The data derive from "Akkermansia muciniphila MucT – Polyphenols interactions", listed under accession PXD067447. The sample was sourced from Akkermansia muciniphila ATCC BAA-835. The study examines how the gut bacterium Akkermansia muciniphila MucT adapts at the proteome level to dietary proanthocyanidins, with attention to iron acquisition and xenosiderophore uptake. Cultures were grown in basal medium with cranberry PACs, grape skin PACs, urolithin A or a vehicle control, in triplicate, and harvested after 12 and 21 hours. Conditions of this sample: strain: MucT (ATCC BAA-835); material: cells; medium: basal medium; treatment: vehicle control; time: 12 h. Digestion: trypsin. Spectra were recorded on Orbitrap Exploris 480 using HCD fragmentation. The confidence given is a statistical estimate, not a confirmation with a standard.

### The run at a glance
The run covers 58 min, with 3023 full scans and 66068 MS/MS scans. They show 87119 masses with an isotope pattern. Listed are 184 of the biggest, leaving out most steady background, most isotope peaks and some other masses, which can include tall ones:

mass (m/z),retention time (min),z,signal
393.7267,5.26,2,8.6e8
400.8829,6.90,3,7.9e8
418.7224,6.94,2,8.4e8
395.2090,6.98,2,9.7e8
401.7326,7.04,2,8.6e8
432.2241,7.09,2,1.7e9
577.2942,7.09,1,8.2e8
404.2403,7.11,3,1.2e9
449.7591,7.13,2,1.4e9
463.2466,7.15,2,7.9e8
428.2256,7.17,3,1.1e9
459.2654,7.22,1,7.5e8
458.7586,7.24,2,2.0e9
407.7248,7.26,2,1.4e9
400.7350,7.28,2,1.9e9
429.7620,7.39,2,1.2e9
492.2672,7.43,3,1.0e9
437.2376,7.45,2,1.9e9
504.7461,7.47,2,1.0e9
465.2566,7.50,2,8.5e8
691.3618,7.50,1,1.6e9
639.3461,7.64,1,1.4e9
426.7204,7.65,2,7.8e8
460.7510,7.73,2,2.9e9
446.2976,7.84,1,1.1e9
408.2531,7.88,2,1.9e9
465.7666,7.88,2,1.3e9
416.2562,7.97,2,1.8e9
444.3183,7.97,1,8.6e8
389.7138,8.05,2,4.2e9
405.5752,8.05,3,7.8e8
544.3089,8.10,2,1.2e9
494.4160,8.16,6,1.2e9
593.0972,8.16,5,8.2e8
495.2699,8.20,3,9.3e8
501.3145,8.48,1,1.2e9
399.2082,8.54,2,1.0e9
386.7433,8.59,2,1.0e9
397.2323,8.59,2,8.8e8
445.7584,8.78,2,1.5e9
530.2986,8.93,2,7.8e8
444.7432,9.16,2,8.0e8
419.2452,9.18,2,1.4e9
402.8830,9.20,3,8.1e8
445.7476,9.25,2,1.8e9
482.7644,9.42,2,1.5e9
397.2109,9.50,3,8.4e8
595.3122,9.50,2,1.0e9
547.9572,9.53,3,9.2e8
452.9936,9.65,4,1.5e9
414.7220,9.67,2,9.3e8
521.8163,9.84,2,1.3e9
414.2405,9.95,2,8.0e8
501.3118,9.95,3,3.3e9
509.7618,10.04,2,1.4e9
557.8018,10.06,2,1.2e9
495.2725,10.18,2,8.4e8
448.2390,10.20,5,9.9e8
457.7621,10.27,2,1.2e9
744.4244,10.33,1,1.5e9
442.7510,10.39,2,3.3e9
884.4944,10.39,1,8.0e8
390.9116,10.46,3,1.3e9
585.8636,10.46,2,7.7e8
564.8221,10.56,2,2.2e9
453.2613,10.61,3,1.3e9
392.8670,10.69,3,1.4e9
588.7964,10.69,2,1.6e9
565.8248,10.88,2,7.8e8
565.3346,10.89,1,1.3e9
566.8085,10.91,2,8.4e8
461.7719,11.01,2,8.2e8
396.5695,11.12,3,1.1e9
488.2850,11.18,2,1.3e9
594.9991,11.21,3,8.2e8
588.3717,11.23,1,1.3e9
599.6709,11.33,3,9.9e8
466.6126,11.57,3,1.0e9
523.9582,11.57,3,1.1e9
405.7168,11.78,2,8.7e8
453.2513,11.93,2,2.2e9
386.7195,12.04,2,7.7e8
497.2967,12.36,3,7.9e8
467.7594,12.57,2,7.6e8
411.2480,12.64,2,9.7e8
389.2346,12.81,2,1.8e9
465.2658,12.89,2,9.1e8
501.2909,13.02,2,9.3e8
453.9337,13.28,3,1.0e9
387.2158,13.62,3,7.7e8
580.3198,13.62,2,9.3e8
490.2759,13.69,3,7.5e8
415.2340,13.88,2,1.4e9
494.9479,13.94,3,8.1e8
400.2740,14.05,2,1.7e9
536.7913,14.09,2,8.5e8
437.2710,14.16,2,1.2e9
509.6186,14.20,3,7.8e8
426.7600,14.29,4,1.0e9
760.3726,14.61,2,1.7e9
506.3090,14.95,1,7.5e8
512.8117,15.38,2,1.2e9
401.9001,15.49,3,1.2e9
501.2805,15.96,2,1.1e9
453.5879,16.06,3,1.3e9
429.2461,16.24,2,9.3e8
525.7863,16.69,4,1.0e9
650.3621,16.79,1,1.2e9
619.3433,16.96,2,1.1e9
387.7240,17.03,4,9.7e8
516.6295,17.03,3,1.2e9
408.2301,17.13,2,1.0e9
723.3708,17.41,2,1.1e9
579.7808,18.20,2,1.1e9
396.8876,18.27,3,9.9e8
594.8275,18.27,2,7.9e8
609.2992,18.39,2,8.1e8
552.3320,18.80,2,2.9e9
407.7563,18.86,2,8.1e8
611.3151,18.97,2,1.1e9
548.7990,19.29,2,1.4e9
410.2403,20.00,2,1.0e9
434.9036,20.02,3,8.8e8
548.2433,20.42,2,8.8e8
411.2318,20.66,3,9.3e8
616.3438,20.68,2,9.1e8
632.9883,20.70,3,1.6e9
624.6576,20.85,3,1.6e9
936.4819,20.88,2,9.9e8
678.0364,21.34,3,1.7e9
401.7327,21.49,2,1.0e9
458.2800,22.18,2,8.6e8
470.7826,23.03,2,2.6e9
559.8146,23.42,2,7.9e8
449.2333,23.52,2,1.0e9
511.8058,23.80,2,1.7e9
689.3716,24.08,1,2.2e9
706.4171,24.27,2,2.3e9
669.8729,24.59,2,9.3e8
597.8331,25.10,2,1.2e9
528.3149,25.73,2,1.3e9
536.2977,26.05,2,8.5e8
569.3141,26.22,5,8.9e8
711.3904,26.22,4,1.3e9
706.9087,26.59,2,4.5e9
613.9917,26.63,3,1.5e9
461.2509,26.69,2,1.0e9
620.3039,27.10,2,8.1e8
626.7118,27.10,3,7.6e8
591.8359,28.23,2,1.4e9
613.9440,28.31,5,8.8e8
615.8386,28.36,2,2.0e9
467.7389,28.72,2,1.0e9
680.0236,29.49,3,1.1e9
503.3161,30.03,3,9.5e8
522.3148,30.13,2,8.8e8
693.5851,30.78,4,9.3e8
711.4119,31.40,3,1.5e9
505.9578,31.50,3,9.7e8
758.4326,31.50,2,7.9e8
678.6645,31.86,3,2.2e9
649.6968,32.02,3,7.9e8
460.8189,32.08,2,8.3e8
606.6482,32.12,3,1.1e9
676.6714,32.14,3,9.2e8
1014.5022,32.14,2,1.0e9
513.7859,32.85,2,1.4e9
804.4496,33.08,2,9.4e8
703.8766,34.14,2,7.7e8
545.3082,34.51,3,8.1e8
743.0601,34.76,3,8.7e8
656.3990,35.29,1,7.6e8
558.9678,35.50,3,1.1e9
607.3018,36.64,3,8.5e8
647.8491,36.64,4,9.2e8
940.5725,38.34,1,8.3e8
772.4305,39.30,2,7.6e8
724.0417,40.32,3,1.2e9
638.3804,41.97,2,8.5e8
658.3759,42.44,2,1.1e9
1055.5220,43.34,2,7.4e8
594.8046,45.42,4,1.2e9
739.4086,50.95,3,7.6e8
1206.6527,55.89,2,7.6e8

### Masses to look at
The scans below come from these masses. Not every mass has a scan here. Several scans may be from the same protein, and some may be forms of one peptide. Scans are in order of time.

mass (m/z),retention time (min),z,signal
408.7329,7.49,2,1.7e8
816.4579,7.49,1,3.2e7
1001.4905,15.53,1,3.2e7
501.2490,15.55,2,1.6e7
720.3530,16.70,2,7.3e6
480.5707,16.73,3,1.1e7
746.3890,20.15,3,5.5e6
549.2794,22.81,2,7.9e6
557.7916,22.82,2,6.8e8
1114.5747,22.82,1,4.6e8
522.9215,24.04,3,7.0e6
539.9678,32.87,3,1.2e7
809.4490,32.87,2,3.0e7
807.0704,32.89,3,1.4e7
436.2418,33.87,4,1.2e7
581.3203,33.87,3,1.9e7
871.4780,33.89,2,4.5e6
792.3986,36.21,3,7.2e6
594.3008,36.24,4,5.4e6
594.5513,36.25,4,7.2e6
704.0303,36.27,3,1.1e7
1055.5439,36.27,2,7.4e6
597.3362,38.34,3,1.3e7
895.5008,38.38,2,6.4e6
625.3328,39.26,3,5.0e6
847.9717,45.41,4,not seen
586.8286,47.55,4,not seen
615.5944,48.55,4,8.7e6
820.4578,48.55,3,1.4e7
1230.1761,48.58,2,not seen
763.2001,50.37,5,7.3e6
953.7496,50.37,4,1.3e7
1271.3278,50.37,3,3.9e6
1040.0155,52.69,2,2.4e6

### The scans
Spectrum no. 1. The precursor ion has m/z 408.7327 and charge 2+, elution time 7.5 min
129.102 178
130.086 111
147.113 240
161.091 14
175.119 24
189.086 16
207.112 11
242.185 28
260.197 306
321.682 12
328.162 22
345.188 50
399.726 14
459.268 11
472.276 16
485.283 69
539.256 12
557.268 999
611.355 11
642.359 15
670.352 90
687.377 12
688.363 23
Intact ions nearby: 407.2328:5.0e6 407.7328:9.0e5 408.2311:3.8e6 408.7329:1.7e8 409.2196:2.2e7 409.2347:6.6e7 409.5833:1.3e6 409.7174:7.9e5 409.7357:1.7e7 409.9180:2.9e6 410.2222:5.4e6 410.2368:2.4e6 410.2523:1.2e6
Marked peaks:
147.113 y1
260.197 y2
472.276 y4
189.086 b2
345.188 b3
557.268 b5
670.352 b6
129.102 y1-H2O
130.086 y1-NH3
242.185 y2-H2O
611.355 y5-NH3
328.162 b3-NH3
539.256 b5-H2O
161.091 a2
642.359 a6
399.726 precursor-H2O²⁺
Peptide candidates:
  STRPDIK [95%]

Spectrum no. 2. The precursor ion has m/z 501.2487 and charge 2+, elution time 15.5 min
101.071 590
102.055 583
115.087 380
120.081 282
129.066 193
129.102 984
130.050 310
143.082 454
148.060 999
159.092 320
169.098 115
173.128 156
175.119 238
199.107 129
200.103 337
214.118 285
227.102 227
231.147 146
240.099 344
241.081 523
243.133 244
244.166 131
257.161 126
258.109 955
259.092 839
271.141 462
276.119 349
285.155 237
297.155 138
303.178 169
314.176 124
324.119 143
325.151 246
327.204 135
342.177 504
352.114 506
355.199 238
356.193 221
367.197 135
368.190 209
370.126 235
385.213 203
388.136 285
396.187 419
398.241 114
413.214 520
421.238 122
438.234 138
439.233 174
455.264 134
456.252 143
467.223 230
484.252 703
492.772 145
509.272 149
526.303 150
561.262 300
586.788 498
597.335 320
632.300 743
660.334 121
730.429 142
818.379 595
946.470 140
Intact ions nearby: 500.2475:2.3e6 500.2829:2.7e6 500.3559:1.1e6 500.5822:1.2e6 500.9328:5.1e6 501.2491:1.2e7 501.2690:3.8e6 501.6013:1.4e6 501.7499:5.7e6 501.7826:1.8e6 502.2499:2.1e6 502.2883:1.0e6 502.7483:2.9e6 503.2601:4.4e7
Marked peaks:
148.060 y1
276.119 y2
143.082 b2
214.118 b3
342.177 b4
413.214 b5
484.252 b6
597.335 b7
130.050 y1-H2O
258.109 y2-H2O
259.092 y2-NH3
388.136 y3-NH3
325.151 b4-NH3
396.187 b5-NH3
467.223 b6-NH3
115.087 a2
271.141 internal AAQ
101.071 immonium Q
102.055 immonium E
Peptide candidates:
  AAAQAALEQE [99%]

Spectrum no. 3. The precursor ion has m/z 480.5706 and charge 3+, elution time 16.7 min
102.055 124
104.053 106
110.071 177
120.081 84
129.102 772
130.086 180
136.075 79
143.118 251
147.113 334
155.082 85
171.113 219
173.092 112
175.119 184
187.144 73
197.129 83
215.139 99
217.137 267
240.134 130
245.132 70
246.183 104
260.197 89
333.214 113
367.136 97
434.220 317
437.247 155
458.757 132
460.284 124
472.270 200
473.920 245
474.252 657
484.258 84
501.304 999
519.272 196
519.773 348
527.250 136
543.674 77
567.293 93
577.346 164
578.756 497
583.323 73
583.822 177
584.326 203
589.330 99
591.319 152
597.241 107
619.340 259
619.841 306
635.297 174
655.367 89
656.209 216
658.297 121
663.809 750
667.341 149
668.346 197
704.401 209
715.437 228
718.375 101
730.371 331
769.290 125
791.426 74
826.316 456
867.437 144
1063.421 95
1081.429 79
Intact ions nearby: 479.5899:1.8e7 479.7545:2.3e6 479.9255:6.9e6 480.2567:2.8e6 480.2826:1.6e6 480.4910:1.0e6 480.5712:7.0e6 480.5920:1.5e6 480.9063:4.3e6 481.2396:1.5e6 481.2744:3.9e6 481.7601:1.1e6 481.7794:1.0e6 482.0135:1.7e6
Marked peaks:
147.113 y1
246.183 y2
333.214 y3
501.304 y5
730.371 y8
867.437 y9
434.220 y9²⁺
527.250 y11²⁺
578.756 y12²⁺
635.297 y13²⁺
663.809 y14²⁺
171.113 b2
129.102 y1-H2O
130.086 y1-NH3
143.118 a2
367.136 internal HGGD
102.055 immonium E
110.071 immonium H
Peptide candidates:
  LGICGEHGGDPASVK [99%]

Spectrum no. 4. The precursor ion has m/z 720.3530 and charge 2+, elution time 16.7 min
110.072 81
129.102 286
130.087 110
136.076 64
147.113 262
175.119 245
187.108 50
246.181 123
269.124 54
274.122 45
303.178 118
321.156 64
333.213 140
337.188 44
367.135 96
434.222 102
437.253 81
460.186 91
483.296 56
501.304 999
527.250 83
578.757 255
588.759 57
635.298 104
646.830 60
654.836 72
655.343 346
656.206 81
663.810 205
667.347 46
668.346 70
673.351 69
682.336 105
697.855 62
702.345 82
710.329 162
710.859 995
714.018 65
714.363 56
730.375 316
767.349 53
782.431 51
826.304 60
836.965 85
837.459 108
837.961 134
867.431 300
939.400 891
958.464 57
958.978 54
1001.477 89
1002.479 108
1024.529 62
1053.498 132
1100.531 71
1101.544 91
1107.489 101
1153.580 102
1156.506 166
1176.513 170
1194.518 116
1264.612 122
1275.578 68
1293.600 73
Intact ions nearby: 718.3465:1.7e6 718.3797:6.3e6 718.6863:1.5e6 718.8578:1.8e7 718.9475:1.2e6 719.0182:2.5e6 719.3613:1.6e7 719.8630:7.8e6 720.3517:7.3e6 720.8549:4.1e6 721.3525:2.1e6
Same neutral mass as scan 3, in a different charge state and at about the same time. The peaks in common include that scan's y5, y8, y9, y9²⁺, y11²⁺, y12²⁺, y13²⁺ and y14²⁺.
Marked peaks:
147.113 y1
246.181 y2
333.213 y3
501.304 y5
673.351 y7
730.375 y8
867.431 y9
434.222 y9²⁺
1053.498 y11
527.250 y11²⁺
1156.506 y12
578.757 y12²⁺
635.298 y13²⁺
663.810 y14²⁺
710.329 b7
767.349 b8
939.400 b10
1107.489 b12
1194.518 b13
1293.600 b14
129.102 y1-H2O
130.087 y1-NH3
483.296 y5-H2O
655.343 y7-H2O
1176.513 b13-H2O
588.759 b13-H2O²⁺
1275.578 b14-H2O
682.336 a7
187.108 internal SV
274.122 internal GIC
367.135 internal HGGD
110.072 immonium H
Peptide candidates:
  LGICGEHGGDPASVK [99%]

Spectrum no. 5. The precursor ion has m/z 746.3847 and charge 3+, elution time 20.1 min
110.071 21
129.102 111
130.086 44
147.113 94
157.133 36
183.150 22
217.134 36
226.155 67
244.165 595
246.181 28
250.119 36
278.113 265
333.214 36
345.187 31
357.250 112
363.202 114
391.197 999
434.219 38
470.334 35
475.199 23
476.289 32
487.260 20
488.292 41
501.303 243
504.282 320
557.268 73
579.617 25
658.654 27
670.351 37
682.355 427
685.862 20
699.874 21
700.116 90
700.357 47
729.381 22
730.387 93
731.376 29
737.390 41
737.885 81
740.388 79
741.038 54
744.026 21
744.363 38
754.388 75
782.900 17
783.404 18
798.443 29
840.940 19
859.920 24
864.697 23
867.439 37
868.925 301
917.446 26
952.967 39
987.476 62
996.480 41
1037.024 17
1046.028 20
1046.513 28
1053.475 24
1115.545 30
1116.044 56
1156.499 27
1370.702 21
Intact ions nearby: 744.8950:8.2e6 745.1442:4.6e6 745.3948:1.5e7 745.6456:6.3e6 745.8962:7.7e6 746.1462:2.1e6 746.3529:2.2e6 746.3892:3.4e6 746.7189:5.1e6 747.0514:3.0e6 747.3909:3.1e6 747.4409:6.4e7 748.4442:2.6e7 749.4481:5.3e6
Compared with scan 4, the neutral mass is about 797.44 Da heavier. Shared peaks include that scan's y2, y3, y5, y8, y9, y9²⁺, y11 and y12.
Marked peaks:
147.113 y1
246.181 y2
333.214 y3
501.303 y5
730.387 y8
867.439 y9
434.219 y9²⁺
996.480 y10
1053.475 y11
1156.499 y12
840.940 y17²⁺
345.187 b3
557.268 b5
670.351 b6
798.443 b7
1370.702 b13
685.862 b13²⁺
754.388 b14²⁺
782.900 b15²⁺
868.925 b17²⁺
917.446 b18²⁺
952.967 b19²⁺
1046.028 b21²⁺
129.102 y1-H2O
130.086 y1-NH3
859.920 b17-H2O²⁺
987.476 b20-H2O²⁺
1037.024 b21-H2O²⁺
740.388 precursor-H2O³⁺
110.071 immonium H
783.404 b15²⁺ M+1
Peptide candidates:
  STRPDIKLGICGEHGGDPASVK [99%]

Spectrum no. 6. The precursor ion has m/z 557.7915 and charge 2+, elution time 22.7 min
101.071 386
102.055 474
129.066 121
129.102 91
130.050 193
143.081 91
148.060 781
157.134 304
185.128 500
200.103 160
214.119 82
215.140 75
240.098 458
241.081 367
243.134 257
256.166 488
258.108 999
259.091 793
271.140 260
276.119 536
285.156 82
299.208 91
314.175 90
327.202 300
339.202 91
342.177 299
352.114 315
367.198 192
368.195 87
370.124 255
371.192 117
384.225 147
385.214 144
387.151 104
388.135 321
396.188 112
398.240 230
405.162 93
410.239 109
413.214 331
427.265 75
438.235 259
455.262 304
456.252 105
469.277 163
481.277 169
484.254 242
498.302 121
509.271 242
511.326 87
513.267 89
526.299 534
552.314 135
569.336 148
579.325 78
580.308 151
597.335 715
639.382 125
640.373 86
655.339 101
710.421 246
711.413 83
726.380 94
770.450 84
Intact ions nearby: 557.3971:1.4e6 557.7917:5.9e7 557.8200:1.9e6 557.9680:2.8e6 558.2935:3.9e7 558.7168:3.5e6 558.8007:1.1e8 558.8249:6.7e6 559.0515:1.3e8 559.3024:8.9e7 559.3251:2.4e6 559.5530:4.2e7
Compared with scan 2, this peptide measures about 113.09 Da heavier. Recurring here: that scan's y1 and y2. Shifted by that mass: that scan's b2 to 256.166 (b3 here), b3 to 327.202 (b4 here), b4 to 455.262 (b5 here), b5 to 526.299 (b6 here), b6 to 597.335 (b7 here).
Marked peaks:
148.060 y1
276.119 y2
405.162 y3
185.128 b2
256.166 b3
327.202 b4
455.262 b5
526.299 b6
597.335 b7
710.421 b8
130.050 y1-H2O
258.108 y2-H2O
259.091 y2-NH3
387.151 y3-H2O
388.135 y3-NH3
438.235 b5-NH3
509.271 b6-NH3
579.325 b7-H2O
580.308 b7-NH3
157.134 a2
299.208 a4
427.265 a5
498.302 a6
143.081 internal AA
200.103 internal AQ
214.119 internal AAA
215.140 internal LE-CO
243.134 internal LE
271.140 internal AAQ
342.177 internal AAAQ
371.192 internal LEQ
384.225 internal QAAL
101.071 immonium Q
102.055 immonium E
Peptide candidates:
  LAAAQAALEQE [99%]

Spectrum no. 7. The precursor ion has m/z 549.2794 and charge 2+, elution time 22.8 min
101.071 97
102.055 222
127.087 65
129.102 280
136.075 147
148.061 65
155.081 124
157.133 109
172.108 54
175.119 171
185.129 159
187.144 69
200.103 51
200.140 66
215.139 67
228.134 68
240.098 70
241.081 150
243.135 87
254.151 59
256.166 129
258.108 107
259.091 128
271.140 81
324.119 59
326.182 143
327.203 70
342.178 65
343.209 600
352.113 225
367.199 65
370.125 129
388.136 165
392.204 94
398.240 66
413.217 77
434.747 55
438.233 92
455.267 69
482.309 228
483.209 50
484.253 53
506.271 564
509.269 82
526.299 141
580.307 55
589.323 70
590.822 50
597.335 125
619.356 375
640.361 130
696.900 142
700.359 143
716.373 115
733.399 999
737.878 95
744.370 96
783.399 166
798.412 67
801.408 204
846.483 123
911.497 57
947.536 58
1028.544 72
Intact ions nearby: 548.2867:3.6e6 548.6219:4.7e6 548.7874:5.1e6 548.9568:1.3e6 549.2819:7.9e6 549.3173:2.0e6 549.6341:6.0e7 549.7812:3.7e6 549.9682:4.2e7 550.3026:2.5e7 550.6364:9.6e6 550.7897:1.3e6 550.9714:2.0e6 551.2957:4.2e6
Compared with scan 6, this peptide measures about 17.02 Da lighter. Recurring here: scan 6's b2, b3, b4, b5, b6, b7 and y1. Moved by the same mass: that scan's y2 to 259.091, y3 to 388.136.
Marked peaks:
148.061 y1
259.091 y2
388.136 y3
185.129 b2
256.166 b3
327.203 b4
455.267 b5
526.299 b6
597.335 b7
241.081 y2-H2O
370.125 y3-H2O
483.209 y4-H2O
438.233 b5-NH3
509.269 b6-NH3
580.307 b7-NH3
157.133 a2
101.071 immonium Q
102.055 immonium E
Peptide candidates:
  LAAAQAALEQ(-nh3)E [75%]
  none of these [25%]

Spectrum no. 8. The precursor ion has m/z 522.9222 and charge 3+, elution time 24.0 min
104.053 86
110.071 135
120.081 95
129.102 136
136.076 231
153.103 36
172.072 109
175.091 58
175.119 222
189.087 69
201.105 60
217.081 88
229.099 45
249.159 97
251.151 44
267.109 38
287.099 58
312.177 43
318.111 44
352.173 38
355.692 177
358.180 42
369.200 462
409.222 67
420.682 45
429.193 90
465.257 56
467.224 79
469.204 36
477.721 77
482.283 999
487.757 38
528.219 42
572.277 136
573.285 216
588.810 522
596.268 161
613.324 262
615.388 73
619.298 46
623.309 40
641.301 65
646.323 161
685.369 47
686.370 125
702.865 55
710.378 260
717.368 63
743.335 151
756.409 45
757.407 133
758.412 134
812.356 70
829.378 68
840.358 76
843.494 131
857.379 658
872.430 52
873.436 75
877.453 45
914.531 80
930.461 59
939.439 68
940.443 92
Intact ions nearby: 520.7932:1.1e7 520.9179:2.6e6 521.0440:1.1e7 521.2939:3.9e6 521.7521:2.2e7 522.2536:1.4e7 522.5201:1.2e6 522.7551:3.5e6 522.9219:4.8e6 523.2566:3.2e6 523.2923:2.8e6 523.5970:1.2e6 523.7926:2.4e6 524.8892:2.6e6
Marked peaks:
175.119 y1
312.177 y2
369.200 y3
482.283 y4
613.324 y5
710.378 y6
355.692 y6²⁺
619.298 y10²⁺
217.081 b2
467.224 b4
596.268 b5
743.335 b6
857.379 b7
429.193 b7²⁺
477.721 b8²⁺
352.173 y3-NH3
465.257 y4-NH3
840.358 b7-NH3
420.682 b7-NH3²⁺
469.204 b8-NH3²⁺
189.087 a2
829.378 a7
201.105 internal PM-CO
229.099 internal PM
251.151 internal LH
267.109 internal HE
528.219 internal HEFN
104.053 immonium M
110.071 immonium H
120.081 immonium F
Peptide candidates:
  SELHEFNPMLGHR [99%]

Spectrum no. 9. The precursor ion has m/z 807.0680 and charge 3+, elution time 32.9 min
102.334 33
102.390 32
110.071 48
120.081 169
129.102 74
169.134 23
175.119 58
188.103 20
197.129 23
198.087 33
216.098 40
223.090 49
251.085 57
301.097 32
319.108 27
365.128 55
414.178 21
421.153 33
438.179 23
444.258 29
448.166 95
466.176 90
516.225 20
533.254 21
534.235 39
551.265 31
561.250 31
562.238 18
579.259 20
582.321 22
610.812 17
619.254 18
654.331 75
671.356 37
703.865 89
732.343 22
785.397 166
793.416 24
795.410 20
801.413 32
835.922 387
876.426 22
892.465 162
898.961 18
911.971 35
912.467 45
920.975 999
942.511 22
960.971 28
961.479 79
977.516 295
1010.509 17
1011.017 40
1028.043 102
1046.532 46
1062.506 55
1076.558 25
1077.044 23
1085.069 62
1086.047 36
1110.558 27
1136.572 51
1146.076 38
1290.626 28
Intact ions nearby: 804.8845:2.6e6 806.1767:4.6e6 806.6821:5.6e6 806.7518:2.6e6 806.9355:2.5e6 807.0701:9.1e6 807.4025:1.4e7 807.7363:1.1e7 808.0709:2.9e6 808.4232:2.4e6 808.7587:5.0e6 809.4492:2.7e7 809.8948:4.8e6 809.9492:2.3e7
Marked peaks:
175.119 y1
444.258 y4
610.812 y10²⁺
654.331 y11²⁺
703.865 y12²⁺
785.397 y13²⁺
835.922 y14²⁺
892.465 y15²⁺
920.975 y16²⁺
977.516 y17²⁺
1028.043 y18²⁺
1085.069 y19²⁺
1136.572 y20²⁺
251.085 b2
365.128 b3
466.176 b4
579.259 b5
942.511 y8-NH3
1290.626 y11-NH3
911.971 y16-H2O²⁺
912.467 y16-NH3²⁺
1076.558 y19-NH3²⁺
448.166 b4-H2O
561.250 b5-H2O
562.238 b5-NH3
619.254 b6-NH3
732.343 b7-NH3
223.090 a2
438.179 a4
551.265 a5
169.134 internal VP-CO
188.103 internal NT-CO
197.129 internal VP
198.087 internal NT-H2O
216.098 internal NT
301.097 internal CNT-H2O
319.108 internal CNT
120.081 immonium F
Peptide candidates:
  FCNTLGLTYVSC(pam)SPYRVPTAR [70%]
  none of these [30%]

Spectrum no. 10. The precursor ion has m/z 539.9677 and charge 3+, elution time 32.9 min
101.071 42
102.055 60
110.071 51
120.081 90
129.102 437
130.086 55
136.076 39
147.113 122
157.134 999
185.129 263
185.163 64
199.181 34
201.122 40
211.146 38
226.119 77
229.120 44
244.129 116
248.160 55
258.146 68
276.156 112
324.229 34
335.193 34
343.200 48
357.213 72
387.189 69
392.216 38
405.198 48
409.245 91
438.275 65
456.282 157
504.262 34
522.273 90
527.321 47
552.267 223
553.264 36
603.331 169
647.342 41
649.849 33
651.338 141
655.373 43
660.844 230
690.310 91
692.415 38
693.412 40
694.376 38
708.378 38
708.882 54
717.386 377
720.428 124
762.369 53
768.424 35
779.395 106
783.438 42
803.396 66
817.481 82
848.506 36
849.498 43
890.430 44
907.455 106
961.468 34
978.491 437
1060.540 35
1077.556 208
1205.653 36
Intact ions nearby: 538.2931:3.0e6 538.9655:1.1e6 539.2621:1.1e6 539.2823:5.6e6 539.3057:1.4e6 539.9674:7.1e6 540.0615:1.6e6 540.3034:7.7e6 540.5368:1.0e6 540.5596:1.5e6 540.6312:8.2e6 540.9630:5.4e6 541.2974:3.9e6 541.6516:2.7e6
Marked peaks:
147.113 y1
276.156 y2
405.198 y3
552.267 y4
651.338 y5
779.395 y6
907.455 y7
978.491 y8
1077.556 y9
1205.653 y10
603.331 y10²⁺
660.844 y11²⁺
717.386 y12²⁺
185.129 b2
129.102 y1-H2O
130.086 y1-NH3
258.146 y2-H2O
387.189 y3-H2O
762.369 y6-NH3
890.430 y7-NH3
961.468 y8-NH3
1060.540 y9-NH3
708.378 y12-H2O²⁺
157.134 a2
201.122 internal ID-CO
229.120 internal ID
244.129 internal DK
343.200 internal DKV
357.213 internal IDK
456.282 internal IDKV
101.071 immonium Q
102.055 immonium E
120.081 immonium F
708.882 y12-H2O²⁺ M+1
Peptide candidates:
  AIIDKVAQQVFEEK [99%]
Probably co-isolated: DFKPSDLPPYTLVK (3+, m/z 540.63): b6 690.310, y6 720.428, b7 803.396, y7 817.481

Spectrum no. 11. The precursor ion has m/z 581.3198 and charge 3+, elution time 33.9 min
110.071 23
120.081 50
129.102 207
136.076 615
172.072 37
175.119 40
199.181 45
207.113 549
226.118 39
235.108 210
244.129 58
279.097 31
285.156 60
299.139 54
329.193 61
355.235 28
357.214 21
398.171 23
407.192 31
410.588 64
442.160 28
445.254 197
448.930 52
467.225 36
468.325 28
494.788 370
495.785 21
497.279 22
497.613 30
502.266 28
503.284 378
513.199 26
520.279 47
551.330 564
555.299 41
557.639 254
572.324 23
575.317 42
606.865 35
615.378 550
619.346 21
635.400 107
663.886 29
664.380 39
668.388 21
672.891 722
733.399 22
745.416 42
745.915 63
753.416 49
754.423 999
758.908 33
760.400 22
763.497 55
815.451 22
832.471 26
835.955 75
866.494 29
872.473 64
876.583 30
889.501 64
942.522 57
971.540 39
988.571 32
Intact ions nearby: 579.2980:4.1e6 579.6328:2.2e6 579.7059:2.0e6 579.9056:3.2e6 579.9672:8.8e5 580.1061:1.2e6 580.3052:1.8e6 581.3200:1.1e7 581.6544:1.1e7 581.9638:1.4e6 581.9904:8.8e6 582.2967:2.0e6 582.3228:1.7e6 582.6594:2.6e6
Marked peaks:
175.119 y1
329.193 y3
572.324 y5
832.471 y7
889.501 y8
445.254 y8²⁺
988.571 y9
494.788 y9²⁺
551.330 y10²⁺
615.378 y11²⁺
672.891 y12²⁺
448.930 y12³⁺
754.423 y13²⁺
503.284 y13³⁺
835.955 y14²⁺
557.639 y14³⁺
235.108 b2
398.171 b3
513.199 b4
555.299 y5-NH3
668.388 y6-NH3
815.451 y7-NH3
872.473 y8-NH3
971.540 y9-NH3
606.865 y11-NH3²⁺
663.886 y12-H2O²⁺
664.380 y12-NH3²⁺
745.416 y13-H2O²⁺
745.915 y13-NH3²⁺
207.113 a2
575.317 precursor-H2O³⁺
244.129 internal DK
279.097 internal YD
357.214 internal DKL
407.192 internal YDK
442.160 internal YYD
520.279 internal YDKL
120.081 immonium F
136.076 immonium Y
Peptide candidates:
  AYYDKLVGFLSRPGR [99%]

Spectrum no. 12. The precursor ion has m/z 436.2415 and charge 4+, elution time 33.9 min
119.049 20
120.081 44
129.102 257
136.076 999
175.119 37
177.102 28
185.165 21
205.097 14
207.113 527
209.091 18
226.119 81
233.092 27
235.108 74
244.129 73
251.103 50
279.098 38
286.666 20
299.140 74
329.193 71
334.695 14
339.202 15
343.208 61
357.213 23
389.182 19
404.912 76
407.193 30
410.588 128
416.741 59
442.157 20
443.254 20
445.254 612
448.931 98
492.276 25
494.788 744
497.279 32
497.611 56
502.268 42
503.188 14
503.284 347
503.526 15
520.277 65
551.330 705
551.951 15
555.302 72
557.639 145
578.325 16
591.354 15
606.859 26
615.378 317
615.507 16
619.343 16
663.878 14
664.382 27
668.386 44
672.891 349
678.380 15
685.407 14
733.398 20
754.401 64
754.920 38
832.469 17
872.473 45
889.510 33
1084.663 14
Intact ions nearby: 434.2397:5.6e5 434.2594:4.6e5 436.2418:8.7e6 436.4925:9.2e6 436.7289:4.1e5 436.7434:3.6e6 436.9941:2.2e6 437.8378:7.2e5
The same neutral mass as scan 11, in a different charge state and at about the same time. The peaks in common include scan 11's y8²⁺, y9²⁺, y10²⁺, y11²⁺, y12²⁺, y12³⁺, y13³⁺ and y14³⁺.
Marked peaks:
175.119 y1
329.193 y3
286.666 y5²⁺
685.407 y6
343.208 y6²⁺
416.741 y7²⁺
445.254 y8²⁺
494.788 y9²⁺
551.330 y10²⁺
615.378 y11²⁺
410.588 y11³⁺
672.891 y12²⁺
448.931 y12³⁺
503.284 y13³⁺
557.639 y14³⁺
235.108 b2
555.302 y5-NH3
668.386 y6-NH3
334.695 y6-NH3²⁺
872.473 y8-NH3
606.859 y11-NH3²⁺
664.382 y12-NH3²⁺
207.113 a2
177.102 internal GF-CO
205.097 internal GF
244.129 internal DK
251.103 internal YD-CO
279.098 internal YD
357.213 internal DKL
407.193 internal YDK
520.277 internal YDKL
120.081 immonium F
136.076 immonium Y
Peptide candidates:
  AYYDKLVGFLSRPGR [99%]

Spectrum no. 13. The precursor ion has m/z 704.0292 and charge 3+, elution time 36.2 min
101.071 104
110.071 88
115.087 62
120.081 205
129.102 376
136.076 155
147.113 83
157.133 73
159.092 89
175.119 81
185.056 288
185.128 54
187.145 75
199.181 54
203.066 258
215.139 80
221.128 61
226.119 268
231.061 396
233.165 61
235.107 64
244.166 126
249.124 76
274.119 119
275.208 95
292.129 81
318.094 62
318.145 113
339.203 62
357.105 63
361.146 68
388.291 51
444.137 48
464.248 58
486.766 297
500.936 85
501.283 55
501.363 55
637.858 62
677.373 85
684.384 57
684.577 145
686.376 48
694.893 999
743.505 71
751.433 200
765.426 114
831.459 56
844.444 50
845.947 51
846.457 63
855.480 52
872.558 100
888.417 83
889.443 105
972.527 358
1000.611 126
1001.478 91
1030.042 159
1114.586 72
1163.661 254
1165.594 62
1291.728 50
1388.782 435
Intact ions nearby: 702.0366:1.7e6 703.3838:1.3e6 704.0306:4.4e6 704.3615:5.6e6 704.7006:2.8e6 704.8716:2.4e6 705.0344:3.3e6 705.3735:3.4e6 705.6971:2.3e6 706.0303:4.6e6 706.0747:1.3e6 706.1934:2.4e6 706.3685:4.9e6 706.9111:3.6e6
Marked peaks:
147.113 y1
275.208 y2
388.291 y3
743.505 y6
1000.611 y8
1163.661 y9
1291.728 y10
1388.782 y11
694.893 y11²⁺
751.433 y12²⁺
231.061 b2
318.094 b3
129.102 y1-H2O
637.858 y10-NH3²⁺
686.376 y11-NH3²⁺
357.105 b4-H2O
444.137 b5-H2O
203.066 a2
226.119 internal PQ
235.107 internal SF
292.129 internal QY
339.203 internal LPQ
101.071 immonium Q
120.081 immonium F
136.076 immonium Y
Peptide candidates:
  DDSGSFLPQYQELEIIKK [99%]

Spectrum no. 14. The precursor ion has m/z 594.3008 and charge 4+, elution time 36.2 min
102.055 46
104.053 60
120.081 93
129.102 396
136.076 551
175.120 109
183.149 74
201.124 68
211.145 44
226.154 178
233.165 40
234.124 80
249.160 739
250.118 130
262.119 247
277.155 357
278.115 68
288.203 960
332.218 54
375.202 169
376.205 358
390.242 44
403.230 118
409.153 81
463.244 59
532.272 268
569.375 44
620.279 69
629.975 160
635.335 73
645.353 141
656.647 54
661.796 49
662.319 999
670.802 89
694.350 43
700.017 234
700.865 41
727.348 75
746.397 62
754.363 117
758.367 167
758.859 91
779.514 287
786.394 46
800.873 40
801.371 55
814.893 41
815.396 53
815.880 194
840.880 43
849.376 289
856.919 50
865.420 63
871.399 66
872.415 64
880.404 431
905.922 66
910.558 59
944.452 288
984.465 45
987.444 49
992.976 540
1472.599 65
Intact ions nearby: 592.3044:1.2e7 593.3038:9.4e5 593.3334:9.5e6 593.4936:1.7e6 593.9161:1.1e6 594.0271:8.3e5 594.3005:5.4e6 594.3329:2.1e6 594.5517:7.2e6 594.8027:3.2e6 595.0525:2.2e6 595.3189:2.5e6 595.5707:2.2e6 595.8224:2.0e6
Marked peaks:
175.120 y1
288.203 y2
403.230 y3
532.272 y4
645.353 y5
746.397 y6
635.335 y10²⁺
758.367 y12²⁺
815.880 y13²⁺
880.404 y14²⁺
944.452 y15²⁺
629.975 y15³⁺
992.976 y16²⁺
662.319 y16³⁺
700.017 y17³⁺
754.363 y18³⁺
277.155 b2
390.242 b3
814.893 b13²⁺
865.420 b14²⁺
871.399 y14-H2O²⁺
984.465 y16-NH3²⁺
249.160 a2
183.149 internal LP-CO
211.145 internal LP
226.154 internal PK
102.055 immonium E
104.053 immonium M
120.081 immonium F
136.076 immonium Y
815.396 b13²⁺ M+1
Peptide candidates:
  IYLPKEDMDRFGYTLEDLR [99%]

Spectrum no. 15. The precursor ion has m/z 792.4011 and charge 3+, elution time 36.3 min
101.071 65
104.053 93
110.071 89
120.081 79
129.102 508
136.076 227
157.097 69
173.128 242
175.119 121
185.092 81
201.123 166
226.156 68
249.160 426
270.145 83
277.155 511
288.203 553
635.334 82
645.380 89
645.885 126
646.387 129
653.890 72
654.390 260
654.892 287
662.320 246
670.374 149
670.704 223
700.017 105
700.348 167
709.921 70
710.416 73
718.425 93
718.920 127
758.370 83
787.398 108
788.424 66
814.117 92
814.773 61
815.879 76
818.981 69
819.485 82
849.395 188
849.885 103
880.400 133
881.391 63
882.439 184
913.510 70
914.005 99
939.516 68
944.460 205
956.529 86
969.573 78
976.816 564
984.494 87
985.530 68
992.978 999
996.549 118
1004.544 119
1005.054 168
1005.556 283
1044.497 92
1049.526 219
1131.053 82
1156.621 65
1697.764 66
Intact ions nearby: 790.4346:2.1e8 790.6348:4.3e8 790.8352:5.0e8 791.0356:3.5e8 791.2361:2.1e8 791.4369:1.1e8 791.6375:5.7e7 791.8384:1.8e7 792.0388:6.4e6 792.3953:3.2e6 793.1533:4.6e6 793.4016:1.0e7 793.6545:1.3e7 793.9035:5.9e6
Marked peaks:
175.119 y1
288.203 y2
635.334 y10²⁺
758.370 y12²⁺
815.879 y13²⁺
880.400 y14²⁺
944.460 y15²⁺
992.978 y16²⁺
662.320 y16³⁺
1049.526 y17²⁺
700.017 y17³⁺
1131.053 y18²⁺
277.155 b2
249.160 a2
104.053 immonium M
120.081 immonium F
136.076 immonium Y
700.348 y17³⁺ M+1
Peptide candidates:
  IYLPKEDMDRFGYTLEDLR isolated at M+1 [99%]

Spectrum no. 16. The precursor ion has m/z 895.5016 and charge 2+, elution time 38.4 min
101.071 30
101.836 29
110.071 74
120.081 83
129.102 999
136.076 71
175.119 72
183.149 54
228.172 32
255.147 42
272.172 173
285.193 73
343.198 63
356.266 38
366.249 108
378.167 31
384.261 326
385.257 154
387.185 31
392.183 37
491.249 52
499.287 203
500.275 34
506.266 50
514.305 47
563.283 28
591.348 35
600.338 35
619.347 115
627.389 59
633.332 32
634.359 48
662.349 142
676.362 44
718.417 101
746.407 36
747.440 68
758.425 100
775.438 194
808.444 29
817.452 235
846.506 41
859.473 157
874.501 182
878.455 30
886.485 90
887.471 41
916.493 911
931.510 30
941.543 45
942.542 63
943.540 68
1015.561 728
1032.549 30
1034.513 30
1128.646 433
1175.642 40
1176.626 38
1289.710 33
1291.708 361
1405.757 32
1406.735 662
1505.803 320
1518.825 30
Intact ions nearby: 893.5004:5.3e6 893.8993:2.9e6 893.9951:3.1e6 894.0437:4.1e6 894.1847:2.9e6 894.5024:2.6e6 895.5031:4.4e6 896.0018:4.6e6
Marked peaks:
175.119 y1
272.172 y2
385.257 y3
627.389 y5
758.425 y6
859.473 y7
916.493 y8
1015.561 y9
1128.646 y10
1291.708 y11
1406.735 y12
1505.803 y13
817.452 y14²⁺
285.193 b3
384.261 b4
499.287 b5
662.349 b6
775.438 b7
874.501 b8
1518.825 b14
808.444 b15²⁺
255.147 y2-NH3
366.249 b4-H2O
129.102 a2
356.266 a4
634.359 a6
747.440 a7
846.506 a8
886.485 precursor-H2O²⁺
228.172 internal VK
343.198 internal KVD
378.167 internal VDY
392.183 internal DYL
491.249 internal VDYL
136.076 immonium Y
Peptide candidates:
  GVKVDYLVGTMIEIPR [99%]

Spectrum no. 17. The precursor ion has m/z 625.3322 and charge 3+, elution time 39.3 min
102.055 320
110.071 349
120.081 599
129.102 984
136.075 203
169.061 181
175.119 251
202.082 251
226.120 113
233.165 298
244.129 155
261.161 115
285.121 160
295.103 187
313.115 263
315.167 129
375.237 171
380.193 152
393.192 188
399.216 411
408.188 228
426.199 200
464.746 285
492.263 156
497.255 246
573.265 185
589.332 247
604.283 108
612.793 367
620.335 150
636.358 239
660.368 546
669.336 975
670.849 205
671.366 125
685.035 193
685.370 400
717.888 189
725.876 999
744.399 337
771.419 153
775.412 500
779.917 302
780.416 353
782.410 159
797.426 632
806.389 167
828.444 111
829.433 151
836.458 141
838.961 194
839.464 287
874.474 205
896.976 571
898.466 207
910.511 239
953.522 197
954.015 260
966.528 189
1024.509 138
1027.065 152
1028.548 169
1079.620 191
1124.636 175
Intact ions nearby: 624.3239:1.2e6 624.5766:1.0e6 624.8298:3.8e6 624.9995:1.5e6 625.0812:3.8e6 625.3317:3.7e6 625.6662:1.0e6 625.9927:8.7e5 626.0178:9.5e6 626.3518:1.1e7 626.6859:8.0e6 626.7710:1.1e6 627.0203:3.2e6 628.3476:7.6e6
Marked peaks:
175.119 y1
464.746 y7²⁺
744.399 y12²⁺
779.917 y13²⁺
836.458 y14²⁺
202.082 b2
315.167 b3
102.055 immonium E
120.081 immonium F
780.416 y13²⁺ M+1
Peptide candidates:
  SNLAFALIDLPEEERR isolated at M+1 [75%]
  none of these [25%]

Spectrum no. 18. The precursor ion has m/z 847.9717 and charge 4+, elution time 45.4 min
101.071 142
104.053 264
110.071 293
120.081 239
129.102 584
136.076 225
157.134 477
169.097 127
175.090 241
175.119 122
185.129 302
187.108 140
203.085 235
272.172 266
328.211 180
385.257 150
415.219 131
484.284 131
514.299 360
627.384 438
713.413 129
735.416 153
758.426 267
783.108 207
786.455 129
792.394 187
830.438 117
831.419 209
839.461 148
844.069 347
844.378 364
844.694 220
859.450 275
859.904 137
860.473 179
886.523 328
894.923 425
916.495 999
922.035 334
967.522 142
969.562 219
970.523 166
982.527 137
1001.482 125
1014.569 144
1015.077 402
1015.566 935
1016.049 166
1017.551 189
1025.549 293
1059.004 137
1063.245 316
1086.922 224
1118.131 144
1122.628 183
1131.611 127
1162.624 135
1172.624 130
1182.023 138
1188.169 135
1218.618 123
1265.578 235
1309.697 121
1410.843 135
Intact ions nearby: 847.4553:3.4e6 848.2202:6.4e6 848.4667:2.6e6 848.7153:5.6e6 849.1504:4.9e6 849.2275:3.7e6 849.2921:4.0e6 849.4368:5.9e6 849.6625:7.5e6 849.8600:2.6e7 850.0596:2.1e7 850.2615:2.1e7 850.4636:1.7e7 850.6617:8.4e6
Relative to scan 16, the neutral mass is about 1598.87 Da heavier. Shared peaks include scan 16's y1, y2, y3, y5, y6, y8 and y9.
Marked peaks:
175.119 y1
272.172 y2
385.257 y3
514.299 y4
627.384 y5
758.426 y6
916.495 y8
1015.566 y9
185.129 b2
484.284 b9²⁺
157.134 a2
101.071 immonium Q
104.053 immonium M
120.081 immonium F
136.076 immonium Y
Peptide candidates:
  AIIDKVAQQVFEEKGVKVDYLVGTMIEIPR [90%]

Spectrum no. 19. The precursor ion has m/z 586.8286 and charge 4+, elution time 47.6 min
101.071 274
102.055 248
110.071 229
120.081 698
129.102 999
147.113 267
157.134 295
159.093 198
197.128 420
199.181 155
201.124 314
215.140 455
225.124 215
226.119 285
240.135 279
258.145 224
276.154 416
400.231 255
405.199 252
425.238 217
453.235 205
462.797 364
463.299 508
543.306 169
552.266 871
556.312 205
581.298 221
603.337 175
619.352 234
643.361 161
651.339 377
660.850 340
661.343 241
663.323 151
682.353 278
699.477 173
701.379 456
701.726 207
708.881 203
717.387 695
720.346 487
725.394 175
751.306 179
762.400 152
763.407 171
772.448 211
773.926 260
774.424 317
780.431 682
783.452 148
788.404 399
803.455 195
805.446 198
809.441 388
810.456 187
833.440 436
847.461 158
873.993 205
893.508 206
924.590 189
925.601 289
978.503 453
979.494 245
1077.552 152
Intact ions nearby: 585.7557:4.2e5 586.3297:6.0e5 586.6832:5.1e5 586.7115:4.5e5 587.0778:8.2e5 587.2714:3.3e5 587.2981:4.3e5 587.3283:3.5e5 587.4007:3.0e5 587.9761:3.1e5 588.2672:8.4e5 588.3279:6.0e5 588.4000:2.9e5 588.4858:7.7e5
Relative to scan 10, this peptide measures about 726.40 Da heavier. The peaks in common include that scan's y3, y4, y5, y8, y9, y10²⁺, y11²⁺ and y12²⁺.
Marked peaks:
147.113 y1
276.154 y2
405.199 y3
552.266 y4
651.339 y5
978.503 y8
1077.552 y9
603.337 y10²⁺
660.850 y11²⁺
717.387 y12²⁺
773.926 y13²⁺
809.441 y14²⁺
701.379 y18³⁺
783.452 b14²⁺
847.461 b15²⁺
129.102 y1-H2O
258.145 y2-H2O
708.881 y12-NH3²⁺
225.124 b2-H2O
453.235 b4-H2O
581.298 b5-H2O
780.431 b7-H2O
893.508 b8-H2O
102.055 a1
215.140 a2
101.071 immonium Q
120.081 immonium F
774.424 y13²⁺ M+1
Peptide candidates:
  ELDIQKAIIDKVAQQVFEEK [99%]

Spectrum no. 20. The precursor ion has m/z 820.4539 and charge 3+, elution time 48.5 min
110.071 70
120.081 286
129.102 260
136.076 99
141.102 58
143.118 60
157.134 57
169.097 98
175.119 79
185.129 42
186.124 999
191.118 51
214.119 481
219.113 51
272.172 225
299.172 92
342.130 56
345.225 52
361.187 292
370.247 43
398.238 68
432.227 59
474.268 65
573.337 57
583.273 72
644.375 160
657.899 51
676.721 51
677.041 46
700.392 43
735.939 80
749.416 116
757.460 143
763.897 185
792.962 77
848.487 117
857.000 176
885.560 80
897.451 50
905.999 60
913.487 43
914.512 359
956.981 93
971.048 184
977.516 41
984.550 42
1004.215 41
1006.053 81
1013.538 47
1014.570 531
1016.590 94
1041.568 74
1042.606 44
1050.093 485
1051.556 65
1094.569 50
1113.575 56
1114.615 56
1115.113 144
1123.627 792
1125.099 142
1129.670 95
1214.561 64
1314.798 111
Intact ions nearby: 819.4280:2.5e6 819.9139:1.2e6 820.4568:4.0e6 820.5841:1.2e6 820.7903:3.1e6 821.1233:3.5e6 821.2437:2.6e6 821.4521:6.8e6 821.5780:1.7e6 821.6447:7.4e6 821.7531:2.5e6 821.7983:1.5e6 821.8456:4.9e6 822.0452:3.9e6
Marked peaks:
175.119 y1
345.225 y3
474.268 y4
573.337 y5
644.375 y6
757.460 y7
885.560 y8
1016.590 y9
1129.670 y10
1314.798 y12
657.899 y12²⁺
735.939 y14²⁺
792.962 y15²⁺
857.000 y16²⁺
914.512 y17²⁺
971.048 y18²⁺
1014.570 y19²⁺
1050.093 y20²⁺
700.392 y20³⁺
1123.627 y21²⁺
749.416 y21³⁺
214.119 b2
361.187 b3
432.227 b4
1114.615 b21²⁺
848.487 y16-NH3²⁺
905.999 y17-NH3²⁺
1006.053 y19-NH3²⁺
1041.568 y20-NH3²⁺
1115.113 y21-NH3²⁺
984.550 b19-H2O²⁺
186.124 a2
157.134 internal IA-CO
185.129 internal IA
191.118 internal FA-CO
219.113 internal FA
120.081 immonium F
Peptide candidates:
  NVFASIDQNGVGKLMKIAVELGR [99%]

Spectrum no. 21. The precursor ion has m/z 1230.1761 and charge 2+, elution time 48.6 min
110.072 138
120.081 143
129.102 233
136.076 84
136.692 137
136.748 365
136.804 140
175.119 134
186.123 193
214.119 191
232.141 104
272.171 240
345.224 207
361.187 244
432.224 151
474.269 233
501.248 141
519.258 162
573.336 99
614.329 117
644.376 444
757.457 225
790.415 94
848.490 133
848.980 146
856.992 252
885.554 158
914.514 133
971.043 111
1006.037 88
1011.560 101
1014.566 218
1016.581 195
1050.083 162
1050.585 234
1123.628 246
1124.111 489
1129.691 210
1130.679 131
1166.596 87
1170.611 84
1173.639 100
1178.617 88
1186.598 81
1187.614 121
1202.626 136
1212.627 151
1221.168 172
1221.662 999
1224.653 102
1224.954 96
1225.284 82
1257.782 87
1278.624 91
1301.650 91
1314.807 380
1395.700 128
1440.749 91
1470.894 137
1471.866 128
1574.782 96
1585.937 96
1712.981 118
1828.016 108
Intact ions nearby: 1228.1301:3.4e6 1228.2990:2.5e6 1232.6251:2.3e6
The same neutral mass as scan 20, in a different charge state and at about the same time. Recurring here: that scan's y10, y12, y16²⁺, y17²⁺, y18²⁺, y19²⁺, y20²⁺ and y21²⁺.
Marked peaks:
175.119 y1
232.141 y2
345.224 y3
474.269 y4
573.336 y5
644.376 y6
757.457 y7
885.554 y8
1016.581 y9
1129.691 y10
1257.782 y11
1314.807 y12
1470.894 y14
1712.981 y16
856.992 y16²⁺
1828.016 y17
914.514 y17²⁺
971.043 y18²⁺
1014.566 y19²⁺
1050.083 y20²⁺
1123.628 y21²⁺
214.119 b2
361.187 b3
432.224 b4
519.258 b5
1574.782 b15
848.490 y16-NH3²⁺
1006.037 y19-NH3²⁺
501.248 b5-H2O
614.329 b6-H2O
186.123 a2
1221.168 precursor-H2O²⁺
1221.662 precursor-NH3²⁺
120.081 immonium F
1050.585 y20²⁺ M+1
Peptide candidates:
  NVFASIDQNGVGKLMKIAVELGR [99%]

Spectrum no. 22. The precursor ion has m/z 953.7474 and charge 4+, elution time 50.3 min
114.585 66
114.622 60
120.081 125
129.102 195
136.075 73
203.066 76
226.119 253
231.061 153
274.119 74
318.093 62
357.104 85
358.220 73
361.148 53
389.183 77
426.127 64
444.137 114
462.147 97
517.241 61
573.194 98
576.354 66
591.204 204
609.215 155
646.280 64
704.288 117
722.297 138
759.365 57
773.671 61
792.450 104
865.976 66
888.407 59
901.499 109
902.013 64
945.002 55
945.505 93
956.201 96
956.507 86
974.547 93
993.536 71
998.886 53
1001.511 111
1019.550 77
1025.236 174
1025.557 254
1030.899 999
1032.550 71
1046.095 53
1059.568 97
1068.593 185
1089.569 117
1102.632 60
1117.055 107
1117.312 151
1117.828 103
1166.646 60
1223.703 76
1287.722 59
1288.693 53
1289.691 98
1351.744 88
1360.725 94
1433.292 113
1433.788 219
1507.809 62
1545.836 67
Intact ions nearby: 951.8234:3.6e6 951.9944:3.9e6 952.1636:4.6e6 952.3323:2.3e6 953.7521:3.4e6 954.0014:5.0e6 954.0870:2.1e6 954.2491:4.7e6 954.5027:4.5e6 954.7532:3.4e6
Compared with scan 13, this peptide measures about 1701.89 Da heavier. The peaks in common include that scan's b2 and b3. Moved by the same mass, divided by the ion's charge: that scan's y11²⁺ to 1545.836 (y27²⁺ here).
Marked peaks:
576.354 y5
974.547 y9
1089.569 y10
1289.691 y12
1360.725 y13
1507.809 y14
1166.646 y21²⁺
1287.722 y23²⁺
1351.744 y24²⁺
901.499 y24³⁺
1433.292 y25²⁺
1545.836 y27²⁺
1030.899 y27³⁺
1068.593 y28³⁺
231.061 b2
318.093 b3
462.147 b5
609.215 b6
722.297 b7
129.102 y1-H2O
357.104 b4-H2O
444.137 b5-H2O
591.204 b6-H2O
704.288 b7-H2O
203.066 a2
226.119 internal PQ
389.183 internal PQY
517.241 internal PQYQ
646.280 internal PQYQE
759.365 internal PQYQEL
120.081 immonium F
136.075 immonium Y
1433.788 y25²⁺ M+1
Peptide candidates:
  DDSGSFLPQYQELEIIKKNVFASIDQNGVGKLMK [90%]

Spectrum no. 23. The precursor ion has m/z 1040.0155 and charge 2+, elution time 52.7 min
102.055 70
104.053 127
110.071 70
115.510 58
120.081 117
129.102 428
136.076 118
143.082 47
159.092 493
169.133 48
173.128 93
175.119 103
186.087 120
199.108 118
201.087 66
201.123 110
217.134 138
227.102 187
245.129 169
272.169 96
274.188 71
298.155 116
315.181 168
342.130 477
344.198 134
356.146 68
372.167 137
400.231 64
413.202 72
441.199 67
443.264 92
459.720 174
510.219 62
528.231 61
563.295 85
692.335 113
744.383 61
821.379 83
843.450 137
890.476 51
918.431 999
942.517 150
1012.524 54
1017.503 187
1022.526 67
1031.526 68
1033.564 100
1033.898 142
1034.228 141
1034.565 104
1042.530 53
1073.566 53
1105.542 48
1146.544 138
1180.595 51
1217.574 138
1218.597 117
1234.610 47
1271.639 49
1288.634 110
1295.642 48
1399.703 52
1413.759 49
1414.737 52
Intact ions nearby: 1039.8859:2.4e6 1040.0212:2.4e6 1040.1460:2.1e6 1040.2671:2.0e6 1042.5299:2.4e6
Marked peaks: -
Peptide candidates: not identified

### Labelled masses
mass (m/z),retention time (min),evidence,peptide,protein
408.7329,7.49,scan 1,STRPDIK,"Pyruvate, phosphate dikinase (B2UNS1)"
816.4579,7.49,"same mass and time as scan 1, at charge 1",STRPDIK,"Pyruvate, phosphate dikinase (B2UNS1)"
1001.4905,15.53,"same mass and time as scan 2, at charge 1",AAAQAALEQE,"Pyruvate, phosphate dikinase (B2UNS1)"
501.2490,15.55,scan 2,AAAQAALEQE,"Pyruvate, phosphate dikinase (B2UNS1)"
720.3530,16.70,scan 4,LGICGEHGGDPASVK,"Pyruvate, phosphate dikinase (B2UNS1)"
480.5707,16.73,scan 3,LGICGEHGGDPASVK,"Pyruvate, phosphate dikinase (B2UNS1)"
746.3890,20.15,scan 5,STRPDIKLGICGEHGGDPASVK,"Pyruvate, phosphate dikinase (B2UNS1)"
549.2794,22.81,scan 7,LAAAQAALEQ(-nh3)E (uncertain),"Pyruvate, phosphate dikinase (B2UNS1), if the peptide is right"
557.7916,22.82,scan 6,LAAAQAALEQE,"Pyruvate, phosphate dikinase (B2UNS1)"
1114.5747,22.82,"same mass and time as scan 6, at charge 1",LAAAQAALEQE,"Pyruvate, phosphate dikinase (B2UNS1)"
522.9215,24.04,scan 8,SELHEFNPMLGHR,"Pyruvate, phosphate dikinase (B2UNS1)"
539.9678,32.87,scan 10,AIIDKVAQQVFEEK,"Pyruvate, phosphate dikinase (B2UNS1)"
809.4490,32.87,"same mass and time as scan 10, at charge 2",AIIDKVAQQVFEEK,"Pyruvate, phosphate dikinase (B2UNS1)"
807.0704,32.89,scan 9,FCNTLGLTYVSC(pam)SPYRVPTAR (uncertain),"Pyruvate, phosphate dikinase (B2UNS1), if the peptide is right"
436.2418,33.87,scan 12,AYYDKLVGFLSRPGR,Squalene/phytoene synthase (B2UL13)
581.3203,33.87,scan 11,AYYDKLVGFLSRPGR,Squalene/phytoene synthase (B2UL13)
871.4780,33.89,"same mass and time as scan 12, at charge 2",AYYDKLVGFLSRPGR,Squalene/phytoene synthase (B2UL13)
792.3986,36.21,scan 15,IYLPKEDMDRFGYTLEDLR isolated at M+1,Squalene/phytoene synthase (B2UL13)
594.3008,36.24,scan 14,IYLPKEDMDRFGYTLEDLR,Squalene/phytoene synthase (B2UL13)
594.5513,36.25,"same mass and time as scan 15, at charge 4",IYLPKEDMDRFGYTLEDLR isolated at M+1,Squalene/phytoene synthase (B2UL13)
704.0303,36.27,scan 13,DDSGSFLPQYQELEIIKK,"Pyruvate, phosphate dikinase (B2UNS1)"
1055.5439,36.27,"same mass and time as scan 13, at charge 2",DDSGSFLPQYQELEIIKK,"Pyruvate, phosphate dikinase (B2UNS1)"
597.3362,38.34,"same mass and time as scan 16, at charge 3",GVKVDYLVGTMIEIPR,"Pyruvate, phosphate dikinase (B2UNS1)"
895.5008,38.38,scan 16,GVKVDYLVGTMIEIPR,"Pyruvate, phosphate dikinase (B2UNS1)"
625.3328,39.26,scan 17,SNLAFALIDLPEEERR isolated at M+1 (uncertain),"Squalene/phytoene synthase (B2UL13), if the peptide is right"
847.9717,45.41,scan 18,AIIDKVAQQVFEEKGVKVDYLVGTMIEIPR,"Pyruvate, phosphate dikinase (B2UNS1)"
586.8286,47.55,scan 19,ELDIQKAIIDKVAQQVFEEK,"Pyruvate, phosphate dikinase (B2UNS1)"
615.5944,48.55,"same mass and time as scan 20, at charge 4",NVFASIDQNGVGKLMKIAVELGR,"Pyruvate, phosphate dikinase (B2UNS1)"
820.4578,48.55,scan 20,NVFASIDQNGVGKLMKIAVELGR,"Pyruvate, phosphate dikinase (B2UNS1)"
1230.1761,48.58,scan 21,NVFASIDQNGVGKLMKIAVELGR,"Pyruvate, phosphate dikinase (B2UNS1)"
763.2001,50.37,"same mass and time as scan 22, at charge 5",DDSGSFLPQYQELEIIKKNVFASIDQNGVGKLMK,"Pyruvate, phosphate dikinase (B2UNS1)"
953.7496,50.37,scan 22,DDSGSFLPQYQELEIIKKNVFASIDQNGVGKLMK,"Pyruvate, phosphate dikinase (B2UNS1)"
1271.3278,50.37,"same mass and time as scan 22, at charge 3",DDSGSFLPQYQELEIIKKNVFASIDQNGVGKLMK,"Pyruvate, phosphate dikinase (B2UNS1)"
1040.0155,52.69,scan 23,unknown,-

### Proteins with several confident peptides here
- Scans 1, 2, 3, 4, 5, 6, 8, 10, 13, 16, 18, 19, 20, 21 and 22: 13 peptides of Pyruvate, phosphate dikinase (Amuc_1974, B2UNS1). These scans cover residues 693-705, 753-788, 820-882 and 904-914 of its 914 residues. Scans 7 and 9 may belong here too.
- Scans 11, 12, 14 and 15: 2 peptides of Squalene/phytoene synthase (Amuc_1464, B2UL13). These scans cover residues 171-189 and 288-302 of its 311 residues. Scan 17 may belong here too.